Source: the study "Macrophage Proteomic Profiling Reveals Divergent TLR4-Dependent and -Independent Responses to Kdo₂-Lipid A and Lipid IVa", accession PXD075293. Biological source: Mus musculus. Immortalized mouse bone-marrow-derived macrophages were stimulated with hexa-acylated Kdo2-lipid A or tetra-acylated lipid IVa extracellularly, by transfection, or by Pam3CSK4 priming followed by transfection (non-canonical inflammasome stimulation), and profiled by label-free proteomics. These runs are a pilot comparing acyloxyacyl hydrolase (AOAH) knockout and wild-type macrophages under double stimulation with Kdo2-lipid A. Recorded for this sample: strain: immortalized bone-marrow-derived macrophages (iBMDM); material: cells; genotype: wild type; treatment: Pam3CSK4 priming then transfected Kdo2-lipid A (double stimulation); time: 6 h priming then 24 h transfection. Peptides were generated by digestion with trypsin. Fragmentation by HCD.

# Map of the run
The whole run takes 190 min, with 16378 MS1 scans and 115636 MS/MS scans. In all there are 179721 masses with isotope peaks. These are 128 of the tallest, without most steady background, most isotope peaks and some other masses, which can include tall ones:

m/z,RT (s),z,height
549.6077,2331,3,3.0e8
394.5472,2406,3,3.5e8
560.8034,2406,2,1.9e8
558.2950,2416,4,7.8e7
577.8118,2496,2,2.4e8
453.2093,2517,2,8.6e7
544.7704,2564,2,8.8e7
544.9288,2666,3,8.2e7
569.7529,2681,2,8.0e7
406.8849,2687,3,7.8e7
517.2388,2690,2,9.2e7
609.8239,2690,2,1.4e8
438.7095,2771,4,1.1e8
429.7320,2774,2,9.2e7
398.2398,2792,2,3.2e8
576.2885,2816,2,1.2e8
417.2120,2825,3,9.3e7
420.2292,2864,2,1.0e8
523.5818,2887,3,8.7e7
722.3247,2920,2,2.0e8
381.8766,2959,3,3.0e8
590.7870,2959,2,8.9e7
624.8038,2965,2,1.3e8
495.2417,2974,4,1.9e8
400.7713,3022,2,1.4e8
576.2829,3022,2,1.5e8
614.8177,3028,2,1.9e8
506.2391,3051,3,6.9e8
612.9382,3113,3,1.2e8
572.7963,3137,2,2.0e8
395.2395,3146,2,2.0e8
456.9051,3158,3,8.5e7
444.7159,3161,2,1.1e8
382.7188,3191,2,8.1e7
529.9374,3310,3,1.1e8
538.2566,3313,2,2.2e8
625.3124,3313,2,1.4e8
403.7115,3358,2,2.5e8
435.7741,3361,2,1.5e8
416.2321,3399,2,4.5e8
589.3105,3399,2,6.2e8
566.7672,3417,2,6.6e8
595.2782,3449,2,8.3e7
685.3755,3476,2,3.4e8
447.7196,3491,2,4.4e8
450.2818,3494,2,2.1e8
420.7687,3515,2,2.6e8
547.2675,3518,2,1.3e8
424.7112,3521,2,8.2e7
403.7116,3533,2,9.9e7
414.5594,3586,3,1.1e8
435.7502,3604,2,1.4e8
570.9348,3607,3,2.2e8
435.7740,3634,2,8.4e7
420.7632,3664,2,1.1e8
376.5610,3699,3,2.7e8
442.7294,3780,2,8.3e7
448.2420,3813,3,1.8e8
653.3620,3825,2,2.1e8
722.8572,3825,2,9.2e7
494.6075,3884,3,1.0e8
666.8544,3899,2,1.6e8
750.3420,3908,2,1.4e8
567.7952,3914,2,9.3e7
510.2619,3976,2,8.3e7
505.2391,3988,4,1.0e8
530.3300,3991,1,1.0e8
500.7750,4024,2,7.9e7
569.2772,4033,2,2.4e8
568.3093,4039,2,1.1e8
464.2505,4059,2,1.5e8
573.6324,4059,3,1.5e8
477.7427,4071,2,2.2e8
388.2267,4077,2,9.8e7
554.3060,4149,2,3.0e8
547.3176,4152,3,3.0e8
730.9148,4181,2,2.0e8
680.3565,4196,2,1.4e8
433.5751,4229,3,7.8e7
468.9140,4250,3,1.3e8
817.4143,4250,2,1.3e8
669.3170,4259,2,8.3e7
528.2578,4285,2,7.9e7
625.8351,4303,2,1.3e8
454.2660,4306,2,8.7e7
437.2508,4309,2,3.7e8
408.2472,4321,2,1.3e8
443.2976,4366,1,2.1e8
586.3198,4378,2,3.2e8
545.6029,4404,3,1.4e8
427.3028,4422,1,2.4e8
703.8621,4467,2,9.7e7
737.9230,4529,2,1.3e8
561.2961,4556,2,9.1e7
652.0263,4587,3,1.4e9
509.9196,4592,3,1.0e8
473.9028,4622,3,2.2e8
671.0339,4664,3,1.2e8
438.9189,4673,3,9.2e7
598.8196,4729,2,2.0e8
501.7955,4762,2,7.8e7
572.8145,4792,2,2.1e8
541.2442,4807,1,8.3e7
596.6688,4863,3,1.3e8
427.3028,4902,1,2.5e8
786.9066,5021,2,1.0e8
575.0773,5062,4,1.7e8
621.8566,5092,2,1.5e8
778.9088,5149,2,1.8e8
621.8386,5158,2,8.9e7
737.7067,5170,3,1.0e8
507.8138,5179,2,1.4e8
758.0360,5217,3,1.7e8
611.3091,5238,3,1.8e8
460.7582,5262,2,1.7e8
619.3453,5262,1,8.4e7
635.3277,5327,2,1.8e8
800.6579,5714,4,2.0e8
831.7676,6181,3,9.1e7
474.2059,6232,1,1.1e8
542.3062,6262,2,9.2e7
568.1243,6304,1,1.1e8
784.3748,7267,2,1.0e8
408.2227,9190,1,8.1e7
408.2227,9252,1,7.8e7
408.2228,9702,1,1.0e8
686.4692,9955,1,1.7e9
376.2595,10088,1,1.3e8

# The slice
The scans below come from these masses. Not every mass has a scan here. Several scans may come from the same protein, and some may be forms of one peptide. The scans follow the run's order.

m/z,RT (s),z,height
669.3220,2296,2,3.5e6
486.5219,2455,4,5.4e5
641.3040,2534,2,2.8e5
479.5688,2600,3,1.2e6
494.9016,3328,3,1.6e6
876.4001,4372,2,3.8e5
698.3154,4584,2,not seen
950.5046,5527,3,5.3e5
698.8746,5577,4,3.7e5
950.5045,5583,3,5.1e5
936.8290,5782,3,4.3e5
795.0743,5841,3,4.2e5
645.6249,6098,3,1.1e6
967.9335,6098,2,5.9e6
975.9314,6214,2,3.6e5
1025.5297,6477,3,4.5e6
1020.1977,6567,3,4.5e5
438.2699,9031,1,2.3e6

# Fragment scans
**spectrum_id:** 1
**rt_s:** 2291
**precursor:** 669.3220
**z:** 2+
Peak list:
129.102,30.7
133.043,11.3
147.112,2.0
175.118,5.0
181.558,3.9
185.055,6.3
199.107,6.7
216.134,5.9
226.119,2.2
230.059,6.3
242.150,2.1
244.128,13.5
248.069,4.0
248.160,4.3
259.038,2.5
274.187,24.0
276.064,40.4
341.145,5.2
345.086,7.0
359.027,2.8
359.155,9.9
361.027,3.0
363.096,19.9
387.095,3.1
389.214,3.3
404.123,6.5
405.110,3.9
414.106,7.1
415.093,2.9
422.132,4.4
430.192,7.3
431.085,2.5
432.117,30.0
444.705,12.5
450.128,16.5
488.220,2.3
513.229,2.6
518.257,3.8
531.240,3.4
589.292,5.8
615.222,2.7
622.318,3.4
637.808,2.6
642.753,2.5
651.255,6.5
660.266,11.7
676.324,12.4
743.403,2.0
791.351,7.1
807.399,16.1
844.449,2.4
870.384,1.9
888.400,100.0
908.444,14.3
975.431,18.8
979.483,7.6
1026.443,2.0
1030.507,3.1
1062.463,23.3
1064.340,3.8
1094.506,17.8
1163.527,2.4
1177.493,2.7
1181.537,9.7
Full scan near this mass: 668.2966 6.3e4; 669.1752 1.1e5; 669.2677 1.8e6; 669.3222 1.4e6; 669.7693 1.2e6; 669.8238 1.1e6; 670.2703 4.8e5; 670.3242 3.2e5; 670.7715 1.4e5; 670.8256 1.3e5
Sequence: [Carbamidomethyl]-VSDATGQM[Oxidation]NLTK
Est. probability: 0.80
Runners-up: anything else, 0.20
From: Macrophage-capping protein (Capg, P24452), if the peptide is right
Marked peaks: 129.102 -> a1 | 147.112 -> y1 | 216.134 -> a2 | 226.119 -> b2-H2O | 244.128 -> b2 | 248.160 -> y2 | 341.145 -> b3-H2O | 359.155 -> b3 | 430.192 -> b4 | 513.229 -> b5-H2O | 531.240 -> b5 | 622.318 -> y5 | 743.403 -> y7-CH4SO | 807.399 -> y7 | 844.449 -> y8-CH4SO | 908.444 -> y8 | 979.483 -> y9 | 1030.507 -> y10-CH4SO | 1094.506 -> y10 | 1163.527 -> y11-H2O | 1181.537 -> y11

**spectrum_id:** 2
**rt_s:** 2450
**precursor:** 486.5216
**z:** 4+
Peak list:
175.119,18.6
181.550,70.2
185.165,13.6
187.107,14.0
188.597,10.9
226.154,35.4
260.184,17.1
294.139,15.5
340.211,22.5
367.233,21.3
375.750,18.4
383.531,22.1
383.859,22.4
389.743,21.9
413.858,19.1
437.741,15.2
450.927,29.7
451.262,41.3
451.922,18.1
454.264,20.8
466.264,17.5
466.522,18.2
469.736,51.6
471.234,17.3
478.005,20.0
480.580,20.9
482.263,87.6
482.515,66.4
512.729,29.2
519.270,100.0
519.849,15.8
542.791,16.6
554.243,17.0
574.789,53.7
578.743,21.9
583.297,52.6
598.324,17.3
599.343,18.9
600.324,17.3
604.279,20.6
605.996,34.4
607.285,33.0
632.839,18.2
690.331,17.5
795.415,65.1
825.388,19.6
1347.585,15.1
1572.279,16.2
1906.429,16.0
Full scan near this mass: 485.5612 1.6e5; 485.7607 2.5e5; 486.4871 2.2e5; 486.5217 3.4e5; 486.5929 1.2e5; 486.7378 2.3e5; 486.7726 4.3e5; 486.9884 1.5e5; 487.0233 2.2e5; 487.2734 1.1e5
Sequence: KPKPIDVQVITHHM[Oxidation]QR
Est. probability: 0.95
From: Actin-related protein 3 (Actr3, Q99JY9)
Marked peaks: 175.119 -> y1 | 226.154 -> b2 | 294.139 -> y4(2+) | 340.211 -> b6(2+) | 389.743 -> b7(2+) | 454.264 -> internal KPID | 469.736 -> y7(2+) | 482.263 -> parent-NH3(4+) | 482.515 -> parent-NH3(4+) isotope | 519.270 -> y8(2+) | 574.789 -> y9-NH3(2+) | 583.297 -> y9(2+) | 632.839 -> y10(2+) | 795.415 -> y13(2+) | 825.388 -> y6

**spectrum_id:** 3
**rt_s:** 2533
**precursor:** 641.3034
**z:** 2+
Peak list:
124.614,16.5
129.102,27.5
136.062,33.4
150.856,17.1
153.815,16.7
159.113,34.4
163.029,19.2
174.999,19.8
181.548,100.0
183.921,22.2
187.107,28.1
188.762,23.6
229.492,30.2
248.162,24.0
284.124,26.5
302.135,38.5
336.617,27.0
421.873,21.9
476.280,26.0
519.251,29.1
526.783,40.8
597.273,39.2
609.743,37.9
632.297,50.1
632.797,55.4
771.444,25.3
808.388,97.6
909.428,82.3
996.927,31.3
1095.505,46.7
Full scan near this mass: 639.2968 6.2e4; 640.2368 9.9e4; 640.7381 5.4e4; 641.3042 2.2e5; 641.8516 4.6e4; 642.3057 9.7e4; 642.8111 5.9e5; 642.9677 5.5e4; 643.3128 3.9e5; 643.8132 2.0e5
Sequence: VSDATGQM[Oxidation]N[Deamidated]LTK
Est. probability: 0.90
From: Macrophage-capping protein (Capg, P24452)
Marked peaks: 129.102 -> y1-H2O | 159.113 -> a2 | 187.107 -> b2 | 248.162 -> y2 | 284.124 -> b3-H2O | 302.135 -> b3 | 476.280 -> y4 | 632.297 -> parent-H2O(2+) | 632.797 -> parent-NH3(2+) | 808.388 -> y7 | 909.428 -> y8 | 1095.505 -> y10

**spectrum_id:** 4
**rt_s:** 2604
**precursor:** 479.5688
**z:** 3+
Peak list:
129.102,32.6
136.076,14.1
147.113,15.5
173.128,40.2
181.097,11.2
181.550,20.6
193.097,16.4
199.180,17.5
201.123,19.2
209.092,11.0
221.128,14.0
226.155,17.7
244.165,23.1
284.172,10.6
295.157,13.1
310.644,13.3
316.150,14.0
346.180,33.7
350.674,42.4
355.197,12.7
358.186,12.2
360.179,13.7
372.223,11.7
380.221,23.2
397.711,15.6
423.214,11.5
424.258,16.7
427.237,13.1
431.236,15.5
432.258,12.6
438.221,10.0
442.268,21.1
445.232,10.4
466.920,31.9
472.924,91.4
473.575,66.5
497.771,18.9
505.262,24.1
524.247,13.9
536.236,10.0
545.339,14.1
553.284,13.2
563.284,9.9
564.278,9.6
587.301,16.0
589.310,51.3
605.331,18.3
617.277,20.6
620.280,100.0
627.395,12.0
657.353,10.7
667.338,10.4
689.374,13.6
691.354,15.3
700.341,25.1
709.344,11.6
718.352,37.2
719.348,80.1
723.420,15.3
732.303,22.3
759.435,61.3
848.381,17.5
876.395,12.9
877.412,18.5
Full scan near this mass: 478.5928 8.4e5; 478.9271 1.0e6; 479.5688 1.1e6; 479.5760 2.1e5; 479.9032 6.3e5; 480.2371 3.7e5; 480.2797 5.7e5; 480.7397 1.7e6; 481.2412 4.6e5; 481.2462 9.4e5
Sequence: [Carbamidomethyl]-YREGGVESAFHK
Est. probability: 0.40
Runners-up: YRE[Carbamidomethyl]GGVESAFHK, 0.20; anything else, 0.40
From: Macrophage-capping protein (Capg, P24452), if the peptide is right
Marked peaks (top candidate): 129.102 -> y1-H2O | 136.076 -> imm Y | 147.113 -> y1 | 193.097 -> a1 | 284.172 -> y2 | 295.157 -> y5(2+) | 310.644 -> b5(2+) | 316.150 -> internal VES | 350.674 -> y6-H2O(2+) | 360.179 -> b6(2+) | 431.236 -> y3 | 589.310 -> y5 | 620.280 -> b5 | 691.354 -> a6 | 700.341 -> y6-H2O | 718.352 -> y6 | 719.348 -> b6

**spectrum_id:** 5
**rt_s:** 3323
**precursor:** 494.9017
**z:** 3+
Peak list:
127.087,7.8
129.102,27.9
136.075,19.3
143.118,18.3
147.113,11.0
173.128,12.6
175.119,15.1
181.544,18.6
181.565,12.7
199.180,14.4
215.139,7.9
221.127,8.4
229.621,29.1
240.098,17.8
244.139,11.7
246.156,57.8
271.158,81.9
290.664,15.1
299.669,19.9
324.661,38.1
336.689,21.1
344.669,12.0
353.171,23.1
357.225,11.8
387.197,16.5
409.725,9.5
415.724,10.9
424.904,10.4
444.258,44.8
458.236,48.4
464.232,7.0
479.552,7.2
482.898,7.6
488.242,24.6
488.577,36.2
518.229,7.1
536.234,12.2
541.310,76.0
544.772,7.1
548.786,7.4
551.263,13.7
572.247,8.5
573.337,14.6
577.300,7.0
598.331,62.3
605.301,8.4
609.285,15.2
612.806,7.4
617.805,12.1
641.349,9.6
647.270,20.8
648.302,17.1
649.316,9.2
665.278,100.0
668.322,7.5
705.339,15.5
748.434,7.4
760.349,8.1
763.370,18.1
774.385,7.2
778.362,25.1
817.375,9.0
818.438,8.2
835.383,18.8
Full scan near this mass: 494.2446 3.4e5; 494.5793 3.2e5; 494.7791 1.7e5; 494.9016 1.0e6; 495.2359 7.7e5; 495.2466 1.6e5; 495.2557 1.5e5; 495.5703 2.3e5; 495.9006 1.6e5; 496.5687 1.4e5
Sequence: unidentified

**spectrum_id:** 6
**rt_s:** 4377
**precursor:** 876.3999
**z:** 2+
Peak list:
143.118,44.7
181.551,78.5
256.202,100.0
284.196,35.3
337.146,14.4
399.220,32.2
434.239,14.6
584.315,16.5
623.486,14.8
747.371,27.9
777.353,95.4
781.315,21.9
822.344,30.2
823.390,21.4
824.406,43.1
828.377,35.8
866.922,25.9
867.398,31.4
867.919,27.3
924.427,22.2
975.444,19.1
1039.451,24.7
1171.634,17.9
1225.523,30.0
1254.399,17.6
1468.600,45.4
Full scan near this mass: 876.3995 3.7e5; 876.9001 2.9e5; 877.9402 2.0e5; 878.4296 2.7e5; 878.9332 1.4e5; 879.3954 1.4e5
Sequence: [Carbamidomethyl]-ILDQGEDFPASEM[Oxidation]AR
Est. probability: 0.55
Runners-up: anything else, 0.45
From: Endoplasmic reticulum resident protein 29 (Erp29, P57759), if the peptide is right
Marked peaks: 143.118 -> a1 | 256.202 -> a2 | 284.196 -> b2 | 399.220 -> b3 | 584.315 -> b5 | 777.353 -> y7 | 828.377 -> b7 | 867.398 -> parent-H2O(2+) | 924.427 -> y8 | 975.444 -> b8 | 1039.451 -> y9 | 1225.523 -> y11 | 1468.600 -> y13

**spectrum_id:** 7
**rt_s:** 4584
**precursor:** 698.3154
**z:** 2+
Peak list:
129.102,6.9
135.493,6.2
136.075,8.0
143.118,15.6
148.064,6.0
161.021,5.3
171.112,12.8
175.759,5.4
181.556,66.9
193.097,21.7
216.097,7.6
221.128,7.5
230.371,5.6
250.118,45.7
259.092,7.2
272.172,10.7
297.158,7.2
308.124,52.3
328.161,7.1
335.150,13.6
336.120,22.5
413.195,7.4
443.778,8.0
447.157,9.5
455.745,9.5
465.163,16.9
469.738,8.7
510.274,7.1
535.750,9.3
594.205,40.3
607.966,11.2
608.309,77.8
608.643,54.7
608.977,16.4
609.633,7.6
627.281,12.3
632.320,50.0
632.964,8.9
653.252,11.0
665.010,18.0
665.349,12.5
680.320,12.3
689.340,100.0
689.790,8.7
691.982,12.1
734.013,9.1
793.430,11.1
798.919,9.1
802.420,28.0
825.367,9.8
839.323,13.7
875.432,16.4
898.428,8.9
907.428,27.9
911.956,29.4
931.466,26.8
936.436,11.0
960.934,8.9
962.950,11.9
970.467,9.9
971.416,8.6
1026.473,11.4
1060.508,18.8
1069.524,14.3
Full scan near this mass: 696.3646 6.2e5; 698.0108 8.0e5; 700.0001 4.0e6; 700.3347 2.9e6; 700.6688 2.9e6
Sequence: [Carbamidomethyl]-DYEEIGPSIC[Carbamidomethyl]R
Est. probability: 0.65
Runners-up: D[Carbamidomethyl]YEEIGPSIC[Carbamidomethyl]R, 0.10; anything else, 0.25
From: Actin-related protein 3 (Actr3, Q99JY9), if the peptide is right
Marked peaks (top candidate): 136.075 -> imm Y | 308.124 -> a2 | 335.150 -> y2 | 336.120 -> b2 | 447.157 -> b3-H2O | 465.163 -> b3 | 594.205 -> b4 | 632.320 -> y5 | 689.340 -> y6 | 802.420 -> y7 | 931.466 -> y8 | 1060.508 -> y9

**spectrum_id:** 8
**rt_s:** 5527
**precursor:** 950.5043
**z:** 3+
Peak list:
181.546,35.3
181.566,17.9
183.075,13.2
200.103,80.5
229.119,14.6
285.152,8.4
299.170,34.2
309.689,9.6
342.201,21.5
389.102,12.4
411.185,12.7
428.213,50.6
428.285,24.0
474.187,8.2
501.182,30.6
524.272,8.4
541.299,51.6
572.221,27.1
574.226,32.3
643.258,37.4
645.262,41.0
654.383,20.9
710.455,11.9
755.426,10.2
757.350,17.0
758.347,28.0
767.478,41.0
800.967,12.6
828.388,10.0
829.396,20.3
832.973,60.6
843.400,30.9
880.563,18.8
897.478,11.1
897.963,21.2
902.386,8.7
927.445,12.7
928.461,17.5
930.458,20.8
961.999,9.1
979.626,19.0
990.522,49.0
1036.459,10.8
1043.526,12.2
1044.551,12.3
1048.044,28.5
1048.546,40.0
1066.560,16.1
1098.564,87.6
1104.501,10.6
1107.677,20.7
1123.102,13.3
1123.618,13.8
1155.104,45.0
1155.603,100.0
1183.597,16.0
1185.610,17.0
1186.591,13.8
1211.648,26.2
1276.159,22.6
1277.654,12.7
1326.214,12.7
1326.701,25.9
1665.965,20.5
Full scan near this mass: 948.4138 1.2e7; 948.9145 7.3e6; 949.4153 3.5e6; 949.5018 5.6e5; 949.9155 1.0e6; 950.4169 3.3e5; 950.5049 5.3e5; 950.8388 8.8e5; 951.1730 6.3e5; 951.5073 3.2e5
Sequence: AQVEIITDGEEPAEM[Oxidation]IQVLGPK[Carbamidomethyl]PALK
Est. probability: 0.70
Runners-up: anything else, 0.30
From: Macrophage-capping protein (Capg, P24452), if the peptide is right
Marked peaks: 183.075 -> b2-NH3 | 200.103 -> b2 | 229.119 -> internal VE | 299.170 -> b3 | 342.201 -> internal VEI | 411.185 -> b4-NH3 | 428.213 -> b4 | 428.285 -> y4 | 524.272 -> b5-NH3 | 541.299 -> b5 | 654.383 -> b6 | 710.455 -> y6 | 755.426 -> b7 | 767.478 -> y7 | 832.973 -> y15(2+) | 880.563 -> y8 | 961.999 -> y17(2+) | 979.626 -> y9 | 990.522 -> y18(2+) | 1048.044 -> y19(2+) | 1048.546 -> y19(2+) isotope | 1066.560 -> y20-CH4SO(2+) | 1098.564 -> y20(2+) | 1107.677 -> y10 | 1123.102 -> y21-CH4SO(2+) | 1155.104 -> y21(2+) | 1155.603 -> y21(2+) isotope | 1211.648 -> y22(2+) | 1276.159 -> y23(2+)

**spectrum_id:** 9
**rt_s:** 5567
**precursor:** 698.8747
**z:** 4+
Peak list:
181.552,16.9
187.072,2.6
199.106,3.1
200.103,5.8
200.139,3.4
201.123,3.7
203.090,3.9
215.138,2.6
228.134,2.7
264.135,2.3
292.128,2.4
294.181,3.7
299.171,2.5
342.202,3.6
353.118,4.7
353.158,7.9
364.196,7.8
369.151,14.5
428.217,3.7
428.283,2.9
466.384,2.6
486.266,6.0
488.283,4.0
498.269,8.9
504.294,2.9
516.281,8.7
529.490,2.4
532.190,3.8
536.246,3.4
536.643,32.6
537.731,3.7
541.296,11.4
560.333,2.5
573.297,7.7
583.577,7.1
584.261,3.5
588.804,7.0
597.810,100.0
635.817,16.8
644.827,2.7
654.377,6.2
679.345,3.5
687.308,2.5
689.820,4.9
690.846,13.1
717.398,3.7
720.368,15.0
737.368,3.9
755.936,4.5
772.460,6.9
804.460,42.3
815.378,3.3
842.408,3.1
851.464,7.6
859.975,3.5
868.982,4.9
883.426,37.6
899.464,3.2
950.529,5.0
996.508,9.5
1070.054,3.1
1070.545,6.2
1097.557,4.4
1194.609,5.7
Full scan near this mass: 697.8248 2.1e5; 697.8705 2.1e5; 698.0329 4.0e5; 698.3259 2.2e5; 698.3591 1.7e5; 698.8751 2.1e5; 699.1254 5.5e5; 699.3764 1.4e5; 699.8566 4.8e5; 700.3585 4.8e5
Sequence: AQVEIITDGEEPAEM[Oxidation]IQVLGPKPALK
Est. probability: 0.90
From: Macrophage-capping protein (Capg, P24452)
Marked peaks: 200.103 -> b2 | 299.171 -> b3 | 342.202 -> internal VEI | 428.217 -> b4 | 428.283 -> y4 | 504.294 -> y14(3+) | 536.643 -> y15(3+) | 541.296 -> b5 | 654.377 -> b6 | 755.936 -> y14(2+) | 772.460 -> y15-CH4SO(2+) | 804.460 -> y15(2+) | 859.975 -> y16-H2O(2+) | 868.982 -> y16(2+) | 1070.054 -> y20(2+)

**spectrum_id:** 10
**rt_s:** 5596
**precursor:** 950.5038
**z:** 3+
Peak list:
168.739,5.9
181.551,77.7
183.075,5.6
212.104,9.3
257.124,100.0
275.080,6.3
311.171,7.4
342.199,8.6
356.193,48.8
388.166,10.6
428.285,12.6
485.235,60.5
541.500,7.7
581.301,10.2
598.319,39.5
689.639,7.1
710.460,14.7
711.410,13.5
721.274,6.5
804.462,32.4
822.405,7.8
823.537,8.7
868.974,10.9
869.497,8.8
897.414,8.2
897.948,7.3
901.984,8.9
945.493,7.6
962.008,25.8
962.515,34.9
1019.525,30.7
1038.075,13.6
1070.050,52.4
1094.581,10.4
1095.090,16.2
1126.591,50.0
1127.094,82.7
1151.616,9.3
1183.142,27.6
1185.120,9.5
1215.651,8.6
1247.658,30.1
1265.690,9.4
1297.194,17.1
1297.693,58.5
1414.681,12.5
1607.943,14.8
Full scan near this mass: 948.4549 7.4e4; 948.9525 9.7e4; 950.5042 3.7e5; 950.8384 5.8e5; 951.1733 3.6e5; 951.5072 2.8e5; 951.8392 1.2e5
Sequence: [Carbamidomethyl]-AQVEIITDGEEPAEM[Oxidation]IQVLGPKPALK
Est. probability: 0.35
Runners-up: anything else, 0.65
From: Macrophage-capping protein (Capg, P24452), if the peptide is right
Marked peaks: 257.124 -> b2 | 342.199 -> internal VEI | 356.193 -> b3 | 428.285 -> y4 | 485.235 -> b4 | 581.301 -> b5-NH3 | 598.319 -> b5 | 710.460 -> y7 | 711.410 -> b6 | 804.462 -> y15(2+) | 823.537 -> y8 | 868.974 -> y16(2+) | 962.008 -> y18(2+) | 962.515 -> y18(2+) isotope | 1019.525 -> y19(2+) | 1070.050 -> y20(2+) | 1126.591 -> y21(2+) | 1127.094 -> y21(2+) isotope | 1183.142 -> y22(2+) | 1215.651 -> y23-CH4SO(2+) | 1247.658 -> y23(2+) | 1297.194 -> y24(2+) | 1607.943 -> y15

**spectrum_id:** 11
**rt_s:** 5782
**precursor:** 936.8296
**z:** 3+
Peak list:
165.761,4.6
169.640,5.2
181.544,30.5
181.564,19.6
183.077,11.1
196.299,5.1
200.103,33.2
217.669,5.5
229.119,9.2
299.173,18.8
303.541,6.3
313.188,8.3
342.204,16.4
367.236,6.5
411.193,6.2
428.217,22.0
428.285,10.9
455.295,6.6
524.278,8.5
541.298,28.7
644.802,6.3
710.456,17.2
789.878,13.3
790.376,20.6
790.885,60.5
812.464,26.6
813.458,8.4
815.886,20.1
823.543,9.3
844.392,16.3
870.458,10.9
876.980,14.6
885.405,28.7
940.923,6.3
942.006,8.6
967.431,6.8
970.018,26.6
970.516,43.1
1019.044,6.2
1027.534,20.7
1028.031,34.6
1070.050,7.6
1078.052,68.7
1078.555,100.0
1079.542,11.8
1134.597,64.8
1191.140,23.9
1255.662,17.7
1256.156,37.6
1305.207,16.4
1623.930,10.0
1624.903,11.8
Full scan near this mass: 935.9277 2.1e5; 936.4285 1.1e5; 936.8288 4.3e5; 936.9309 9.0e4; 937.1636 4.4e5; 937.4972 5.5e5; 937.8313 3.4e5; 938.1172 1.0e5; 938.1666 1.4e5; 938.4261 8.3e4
Sequence: AQVEIITDGEEP[Oxidation]AEM[Oxidation]IQVLGPKPALK
Est. probability: 0.35
Runners-up: anything else, 0.65
From: Macrophage-capping protein (Capg, P24452), if the peptide is right
Marked peaks: 183.077 -> b2-NH3 | 200.103 -> b2 | 229.119 -> internal VE | 299.173 -> b3 | 342.204 -> internal VEI | 367.236 -> internal VLGP | 411.193 -> b4-NH3 | 428.217 -> b4 | 428.285 -> y4 | 524.278 -> b5-NH3 | 541.298 -> b5 | 710.456 -> y7 | 812.464 -> y15(2+) | 823.543 -> y8 | 870.458 -> b8 | 876.980 -> y16(2+) | 970.018 -> y18(2+) | 970.516 -> y18(2+) isotope | 1027.534 -> y19(2+) | 1028.031 -> y19(2+) isotope | 1078.052 -> y20(2+) | 1078.555 -> y20(2+) isotope | 1134.597 -> y21(2+) | 1191.140 -> y22(2+) | 1255.662 -> y23(2+) | 1256.156 -> y23(2+) isotope | 1305.207 -> y24(2+) | 1623.930 -> y15

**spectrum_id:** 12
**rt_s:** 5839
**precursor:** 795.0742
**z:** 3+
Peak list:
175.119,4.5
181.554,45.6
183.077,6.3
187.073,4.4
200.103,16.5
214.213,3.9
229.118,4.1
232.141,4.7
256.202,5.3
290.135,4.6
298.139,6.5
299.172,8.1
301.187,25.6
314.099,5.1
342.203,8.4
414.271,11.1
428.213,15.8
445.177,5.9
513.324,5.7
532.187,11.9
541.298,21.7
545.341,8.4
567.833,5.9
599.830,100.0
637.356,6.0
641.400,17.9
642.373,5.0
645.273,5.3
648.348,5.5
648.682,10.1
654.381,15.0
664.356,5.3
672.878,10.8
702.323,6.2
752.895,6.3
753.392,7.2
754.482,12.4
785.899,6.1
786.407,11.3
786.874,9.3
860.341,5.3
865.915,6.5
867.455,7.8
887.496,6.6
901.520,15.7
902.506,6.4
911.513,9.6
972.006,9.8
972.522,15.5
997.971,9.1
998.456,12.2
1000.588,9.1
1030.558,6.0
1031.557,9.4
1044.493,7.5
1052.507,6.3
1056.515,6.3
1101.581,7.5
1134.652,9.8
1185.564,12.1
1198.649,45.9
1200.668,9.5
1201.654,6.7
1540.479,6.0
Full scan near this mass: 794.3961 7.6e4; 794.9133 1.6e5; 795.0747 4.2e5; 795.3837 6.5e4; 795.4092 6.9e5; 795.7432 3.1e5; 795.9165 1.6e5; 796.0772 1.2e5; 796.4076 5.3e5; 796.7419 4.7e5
Against scan 9, this peptide measures about 409.27 Da lighter. Recurring here: that scan's b2, b3, b4, b5 and b6. Moved by the same mass, divided by the ion's charge: scan 9's y15(2+) to 599.830 (y11(2+) here), y16(2+) to 664.356 (y12(2+) here).
Sequence: AQVEIITDGEEPAEM[Oxidation]IQVLGPK
Est. probability: 0.99
From: Macrophage-capping protein (Capg, P24452)
Marked peaks: 183.077 -> b2-NH3 | 187.073 -> internal GE | 200.103 -> b2 | 229.118 -> internal VE | 298.139 -> internal EPA | 299.172 -> b3 | 301.187 -> y3 | 342.203 -> internal VEI | 414.271 -> y4 | 428.213 -> b4 | 445.177 -> internal PAEM[Oxidation] | 541.298 -> b5 | 567.833 -> y11-CH4SO(2+) | 599.830 -> y11(2+) | 637.356 -> b6-NH3 | 641.400 -> y6 | 654.381 -> b6 | 664.356 -> y12(2+) | 754.482 -> y7 | 901.520 -> y8 | 1030.558 -> y9 | 1056.515 -> b10 | 1134.652 -> y11-CH4SO | 1185.564 -> b11 | 1198.649 -> y11

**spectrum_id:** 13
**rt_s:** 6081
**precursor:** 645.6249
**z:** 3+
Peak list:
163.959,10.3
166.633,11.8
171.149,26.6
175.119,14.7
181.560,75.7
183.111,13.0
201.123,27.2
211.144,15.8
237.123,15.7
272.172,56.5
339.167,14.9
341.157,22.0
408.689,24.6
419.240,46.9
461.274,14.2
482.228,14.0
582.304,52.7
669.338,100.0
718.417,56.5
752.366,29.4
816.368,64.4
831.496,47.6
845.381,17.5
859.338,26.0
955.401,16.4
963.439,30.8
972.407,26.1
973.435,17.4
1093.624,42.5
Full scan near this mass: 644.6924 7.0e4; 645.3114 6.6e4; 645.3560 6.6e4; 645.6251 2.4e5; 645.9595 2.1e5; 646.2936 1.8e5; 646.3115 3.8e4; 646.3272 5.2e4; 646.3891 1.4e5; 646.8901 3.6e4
Sequence: EVQGNESDLFM[Oxidation]SYFPR
Est. probability: 0.99
From: Macrophage-capping protein (Capg, P24452)
Marked peaks: 175.119 -> y1 | 201.123 -> a2 | 272.172 -> y2 | 339.167 -> b3-H2O | 408.689 -> y6(2+) | 419.240 -> y3 | 482.228 -> y7(2+) | 582.304 -> y4 | 669.338 -> y5 | 816.368 -> y6 | 859.338 -> b8 | 955.401 -> b9-NH3 | 963.439 -> y7

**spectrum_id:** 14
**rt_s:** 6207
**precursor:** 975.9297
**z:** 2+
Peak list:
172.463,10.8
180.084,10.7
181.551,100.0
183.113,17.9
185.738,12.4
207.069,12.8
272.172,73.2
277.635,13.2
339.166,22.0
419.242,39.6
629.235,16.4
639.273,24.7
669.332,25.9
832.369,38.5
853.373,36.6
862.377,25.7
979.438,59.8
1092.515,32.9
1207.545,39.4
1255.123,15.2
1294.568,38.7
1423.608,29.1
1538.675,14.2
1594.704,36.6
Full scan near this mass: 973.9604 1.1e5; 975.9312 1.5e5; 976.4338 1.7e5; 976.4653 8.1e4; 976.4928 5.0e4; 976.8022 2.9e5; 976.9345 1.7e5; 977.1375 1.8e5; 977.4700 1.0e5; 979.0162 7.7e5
Compared with scan 13, this peptide measures about 15.99 Da heavier. The peaks in common include that scan's y2, y3 and y5. Shifted by that mass: that scan's y6 to 832.369, y7 to 979.438.
Sequence: EVQGNESDLFM[Dioxidation]SYFPR
Est. probability: 0.90
From: Macrophage-capping protein (Capg, P24452)
Marked peaks: 272.172 -> y2 | 339.166 -> b3-H2O | 419.242 -> y3 | 639.273 -> b6-H2O | 669.332 -> y5 | 832.369 -> y6 | 853.373 -> y14-NH3(2+) | 979.438 -> y7 | 1092.515 -> y8 | 1207.545 -> y9 | 1294.568 -> y10 | 1423.608 -> y11 | 1594.704 -> y13

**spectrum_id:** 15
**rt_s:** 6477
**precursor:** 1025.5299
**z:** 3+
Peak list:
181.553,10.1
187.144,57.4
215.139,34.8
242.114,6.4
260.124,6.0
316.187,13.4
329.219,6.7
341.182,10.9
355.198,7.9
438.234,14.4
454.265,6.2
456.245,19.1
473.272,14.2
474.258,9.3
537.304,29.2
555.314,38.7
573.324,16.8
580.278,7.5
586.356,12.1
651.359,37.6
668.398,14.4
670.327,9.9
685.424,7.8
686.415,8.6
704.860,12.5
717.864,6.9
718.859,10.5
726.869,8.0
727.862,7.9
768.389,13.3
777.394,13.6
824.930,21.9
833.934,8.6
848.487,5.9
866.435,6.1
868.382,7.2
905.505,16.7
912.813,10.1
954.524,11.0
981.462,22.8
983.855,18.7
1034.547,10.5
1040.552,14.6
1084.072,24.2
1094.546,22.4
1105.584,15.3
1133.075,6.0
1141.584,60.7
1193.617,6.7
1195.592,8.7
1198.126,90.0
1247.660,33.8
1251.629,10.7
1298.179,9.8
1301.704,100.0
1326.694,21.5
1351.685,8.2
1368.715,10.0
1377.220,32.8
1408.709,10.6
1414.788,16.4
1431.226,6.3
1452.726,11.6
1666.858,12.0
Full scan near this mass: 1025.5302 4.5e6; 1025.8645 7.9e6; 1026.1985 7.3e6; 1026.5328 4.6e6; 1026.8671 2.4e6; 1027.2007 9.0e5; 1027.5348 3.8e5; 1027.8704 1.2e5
Sequence: no peptide assigned

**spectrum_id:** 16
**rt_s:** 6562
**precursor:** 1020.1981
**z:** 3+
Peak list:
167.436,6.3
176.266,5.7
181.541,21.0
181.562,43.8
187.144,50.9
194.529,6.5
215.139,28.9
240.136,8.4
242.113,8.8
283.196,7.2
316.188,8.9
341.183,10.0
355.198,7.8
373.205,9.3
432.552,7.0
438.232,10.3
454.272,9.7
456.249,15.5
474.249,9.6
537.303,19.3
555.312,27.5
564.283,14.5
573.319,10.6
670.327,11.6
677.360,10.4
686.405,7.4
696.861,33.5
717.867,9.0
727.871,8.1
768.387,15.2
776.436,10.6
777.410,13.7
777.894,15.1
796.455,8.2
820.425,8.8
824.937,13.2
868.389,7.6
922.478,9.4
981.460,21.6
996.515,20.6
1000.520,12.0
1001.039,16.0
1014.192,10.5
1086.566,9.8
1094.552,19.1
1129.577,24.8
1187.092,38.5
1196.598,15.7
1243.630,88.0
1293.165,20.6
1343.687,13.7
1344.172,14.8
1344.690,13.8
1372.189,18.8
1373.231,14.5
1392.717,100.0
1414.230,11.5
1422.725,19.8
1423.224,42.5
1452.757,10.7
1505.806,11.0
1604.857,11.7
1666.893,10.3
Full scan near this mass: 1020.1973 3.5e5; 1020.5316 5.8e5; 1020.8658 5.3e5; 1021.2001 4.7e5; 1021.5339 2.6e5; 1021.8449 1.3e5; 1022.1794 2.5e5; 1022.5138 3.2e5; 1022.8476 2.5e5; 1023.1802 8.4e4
Sequence: TLTGTVIDSGDGVTHVIPVAEGYVIGSC[Carbamidomethyl]IK
Est. probability: 0.99
From: Actin-related protein 3 (Actr3, Q99JY9)
Marked peaks: 187.144 -> a2 | 215.139 -> b2 | 316.188 -> b3 | 355.198 -> b4-H2O | 373.205 -> b4 | 456.249 -> b5-H2O | 474.249 -> b5 | 555.312 -> b6-H2O | 564.283 -> y5 | 573.319 -> b6 | 677.360 -> y6 | 686.405 -> b7 | 696.861 -> y13(2+) | 727.871 -> b15(2+) | 768.387 -> b16-H2O(2+) | 776.436 -> y7 | 824.937 -> b17-H2O(2+) | 922.478 -> y8-NH3 | 996.515 -> y9 | 1014.192 -> parent-H2O(3+) | 1129.577 -> y22(2+) | 1187.092 -> y23(2+) | 1196.598 -> y11 | 1243.630 -> y24(2+) | 1293.165 -> y25(2+) | 1343.687 -> y26(2+) | 1372.189 -> y27(2+) | 1392.717 -> y13 | 1414.230 -> y28-NH3(2+) | 1422.725 -> y28(2+) | 1423.224 -> y28(2+) isotope | 1505.806 -> y14 | 1604.857 -> y15 | 1666.893 -> b17

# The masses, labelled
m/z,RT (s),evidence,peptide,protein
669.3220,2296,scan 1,[Carbamidomethyl]-VSDATGQM[Oxidation]NLTK (uncertain),"Capg, if the peptide is right"
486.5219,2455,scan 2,KPKPIDVQVITHHM[Oxidation]QR,Actr3
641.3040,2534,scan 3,VSDATGQM[Oxidation]N[Deamidated]LTK,Capg
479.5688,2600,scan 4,[Carbamidomethyl]-YREGGVESAFHK (only a guess),"Capg, if the peptide is right"
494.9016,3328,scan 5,unassigned,-
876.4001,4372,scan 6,[Carbamidomethyl]-ILDQGEDFPASEM[Oxidation]AR (uncertain),"Erp29, if the peptide is right"
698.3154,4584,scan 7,[Carbamidomethyl]-DYEEIGPSIC[Carbamidomethyl]R (uncertain),"Actr3, if the peptide is right"
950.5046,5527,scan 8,AQVEIITDGEEPAEM[Oxidation]IQVLGPK[Carbamidomethyl]PALK (uncertain),"Capg, if the peptide is right"
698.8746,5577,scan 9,AQVEIITDGEEPAEM[Oxidation]IQVLGPKPALK,Capg
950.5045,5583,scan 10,[Carbamidomethyl]-AQVEIITDGEEPAEM[Oxidation]IQVLGPKPALK (only a guess),"Capg, if the peptide is right"
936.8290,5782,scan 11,AQVEIITDGEEP[Oxidation]AEM[Oxidation]IQVLGPKPALK (only a guess),"Capg, if the peptide is right"
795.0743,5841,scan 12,AQVEIITDGEEPAEM[Oxidation]IQVLGPK,Capg
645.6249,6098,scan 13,EVQGNESDLFM[Oxidation]SYFPR,Capg
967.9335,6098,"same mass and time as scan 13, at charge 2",EVQGNESDLFM[Oxidation]SYFPR,Capg
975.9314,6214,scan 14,EVQGNESDLFM[Dioxidation]SYFPR,Capg
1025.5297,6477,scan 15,unassigned,-
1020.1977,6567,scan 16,TLTGTVIDSGDGVTHVIPVAEGYVIGSC[Carbamidomethyl]IK,Actr3
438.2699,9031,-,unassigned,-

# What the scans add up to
- Scans 2 and 16: 2 peptides of Actin-related protein 3 (Actr3, Q99JY9). These scans cover residues 162-191 and 359-374 of its 418 residues. Scan 7 may belong here too.
- Scans 3, 9, 12, 13 and 14: 4 peptides of Macrophage-capping protein (Capg, P24452). These scans cover residues 97-112, 208-233 and 258-269 of its 352 residues. Scans 1, 4, 8, 10 and 11 may belong here too.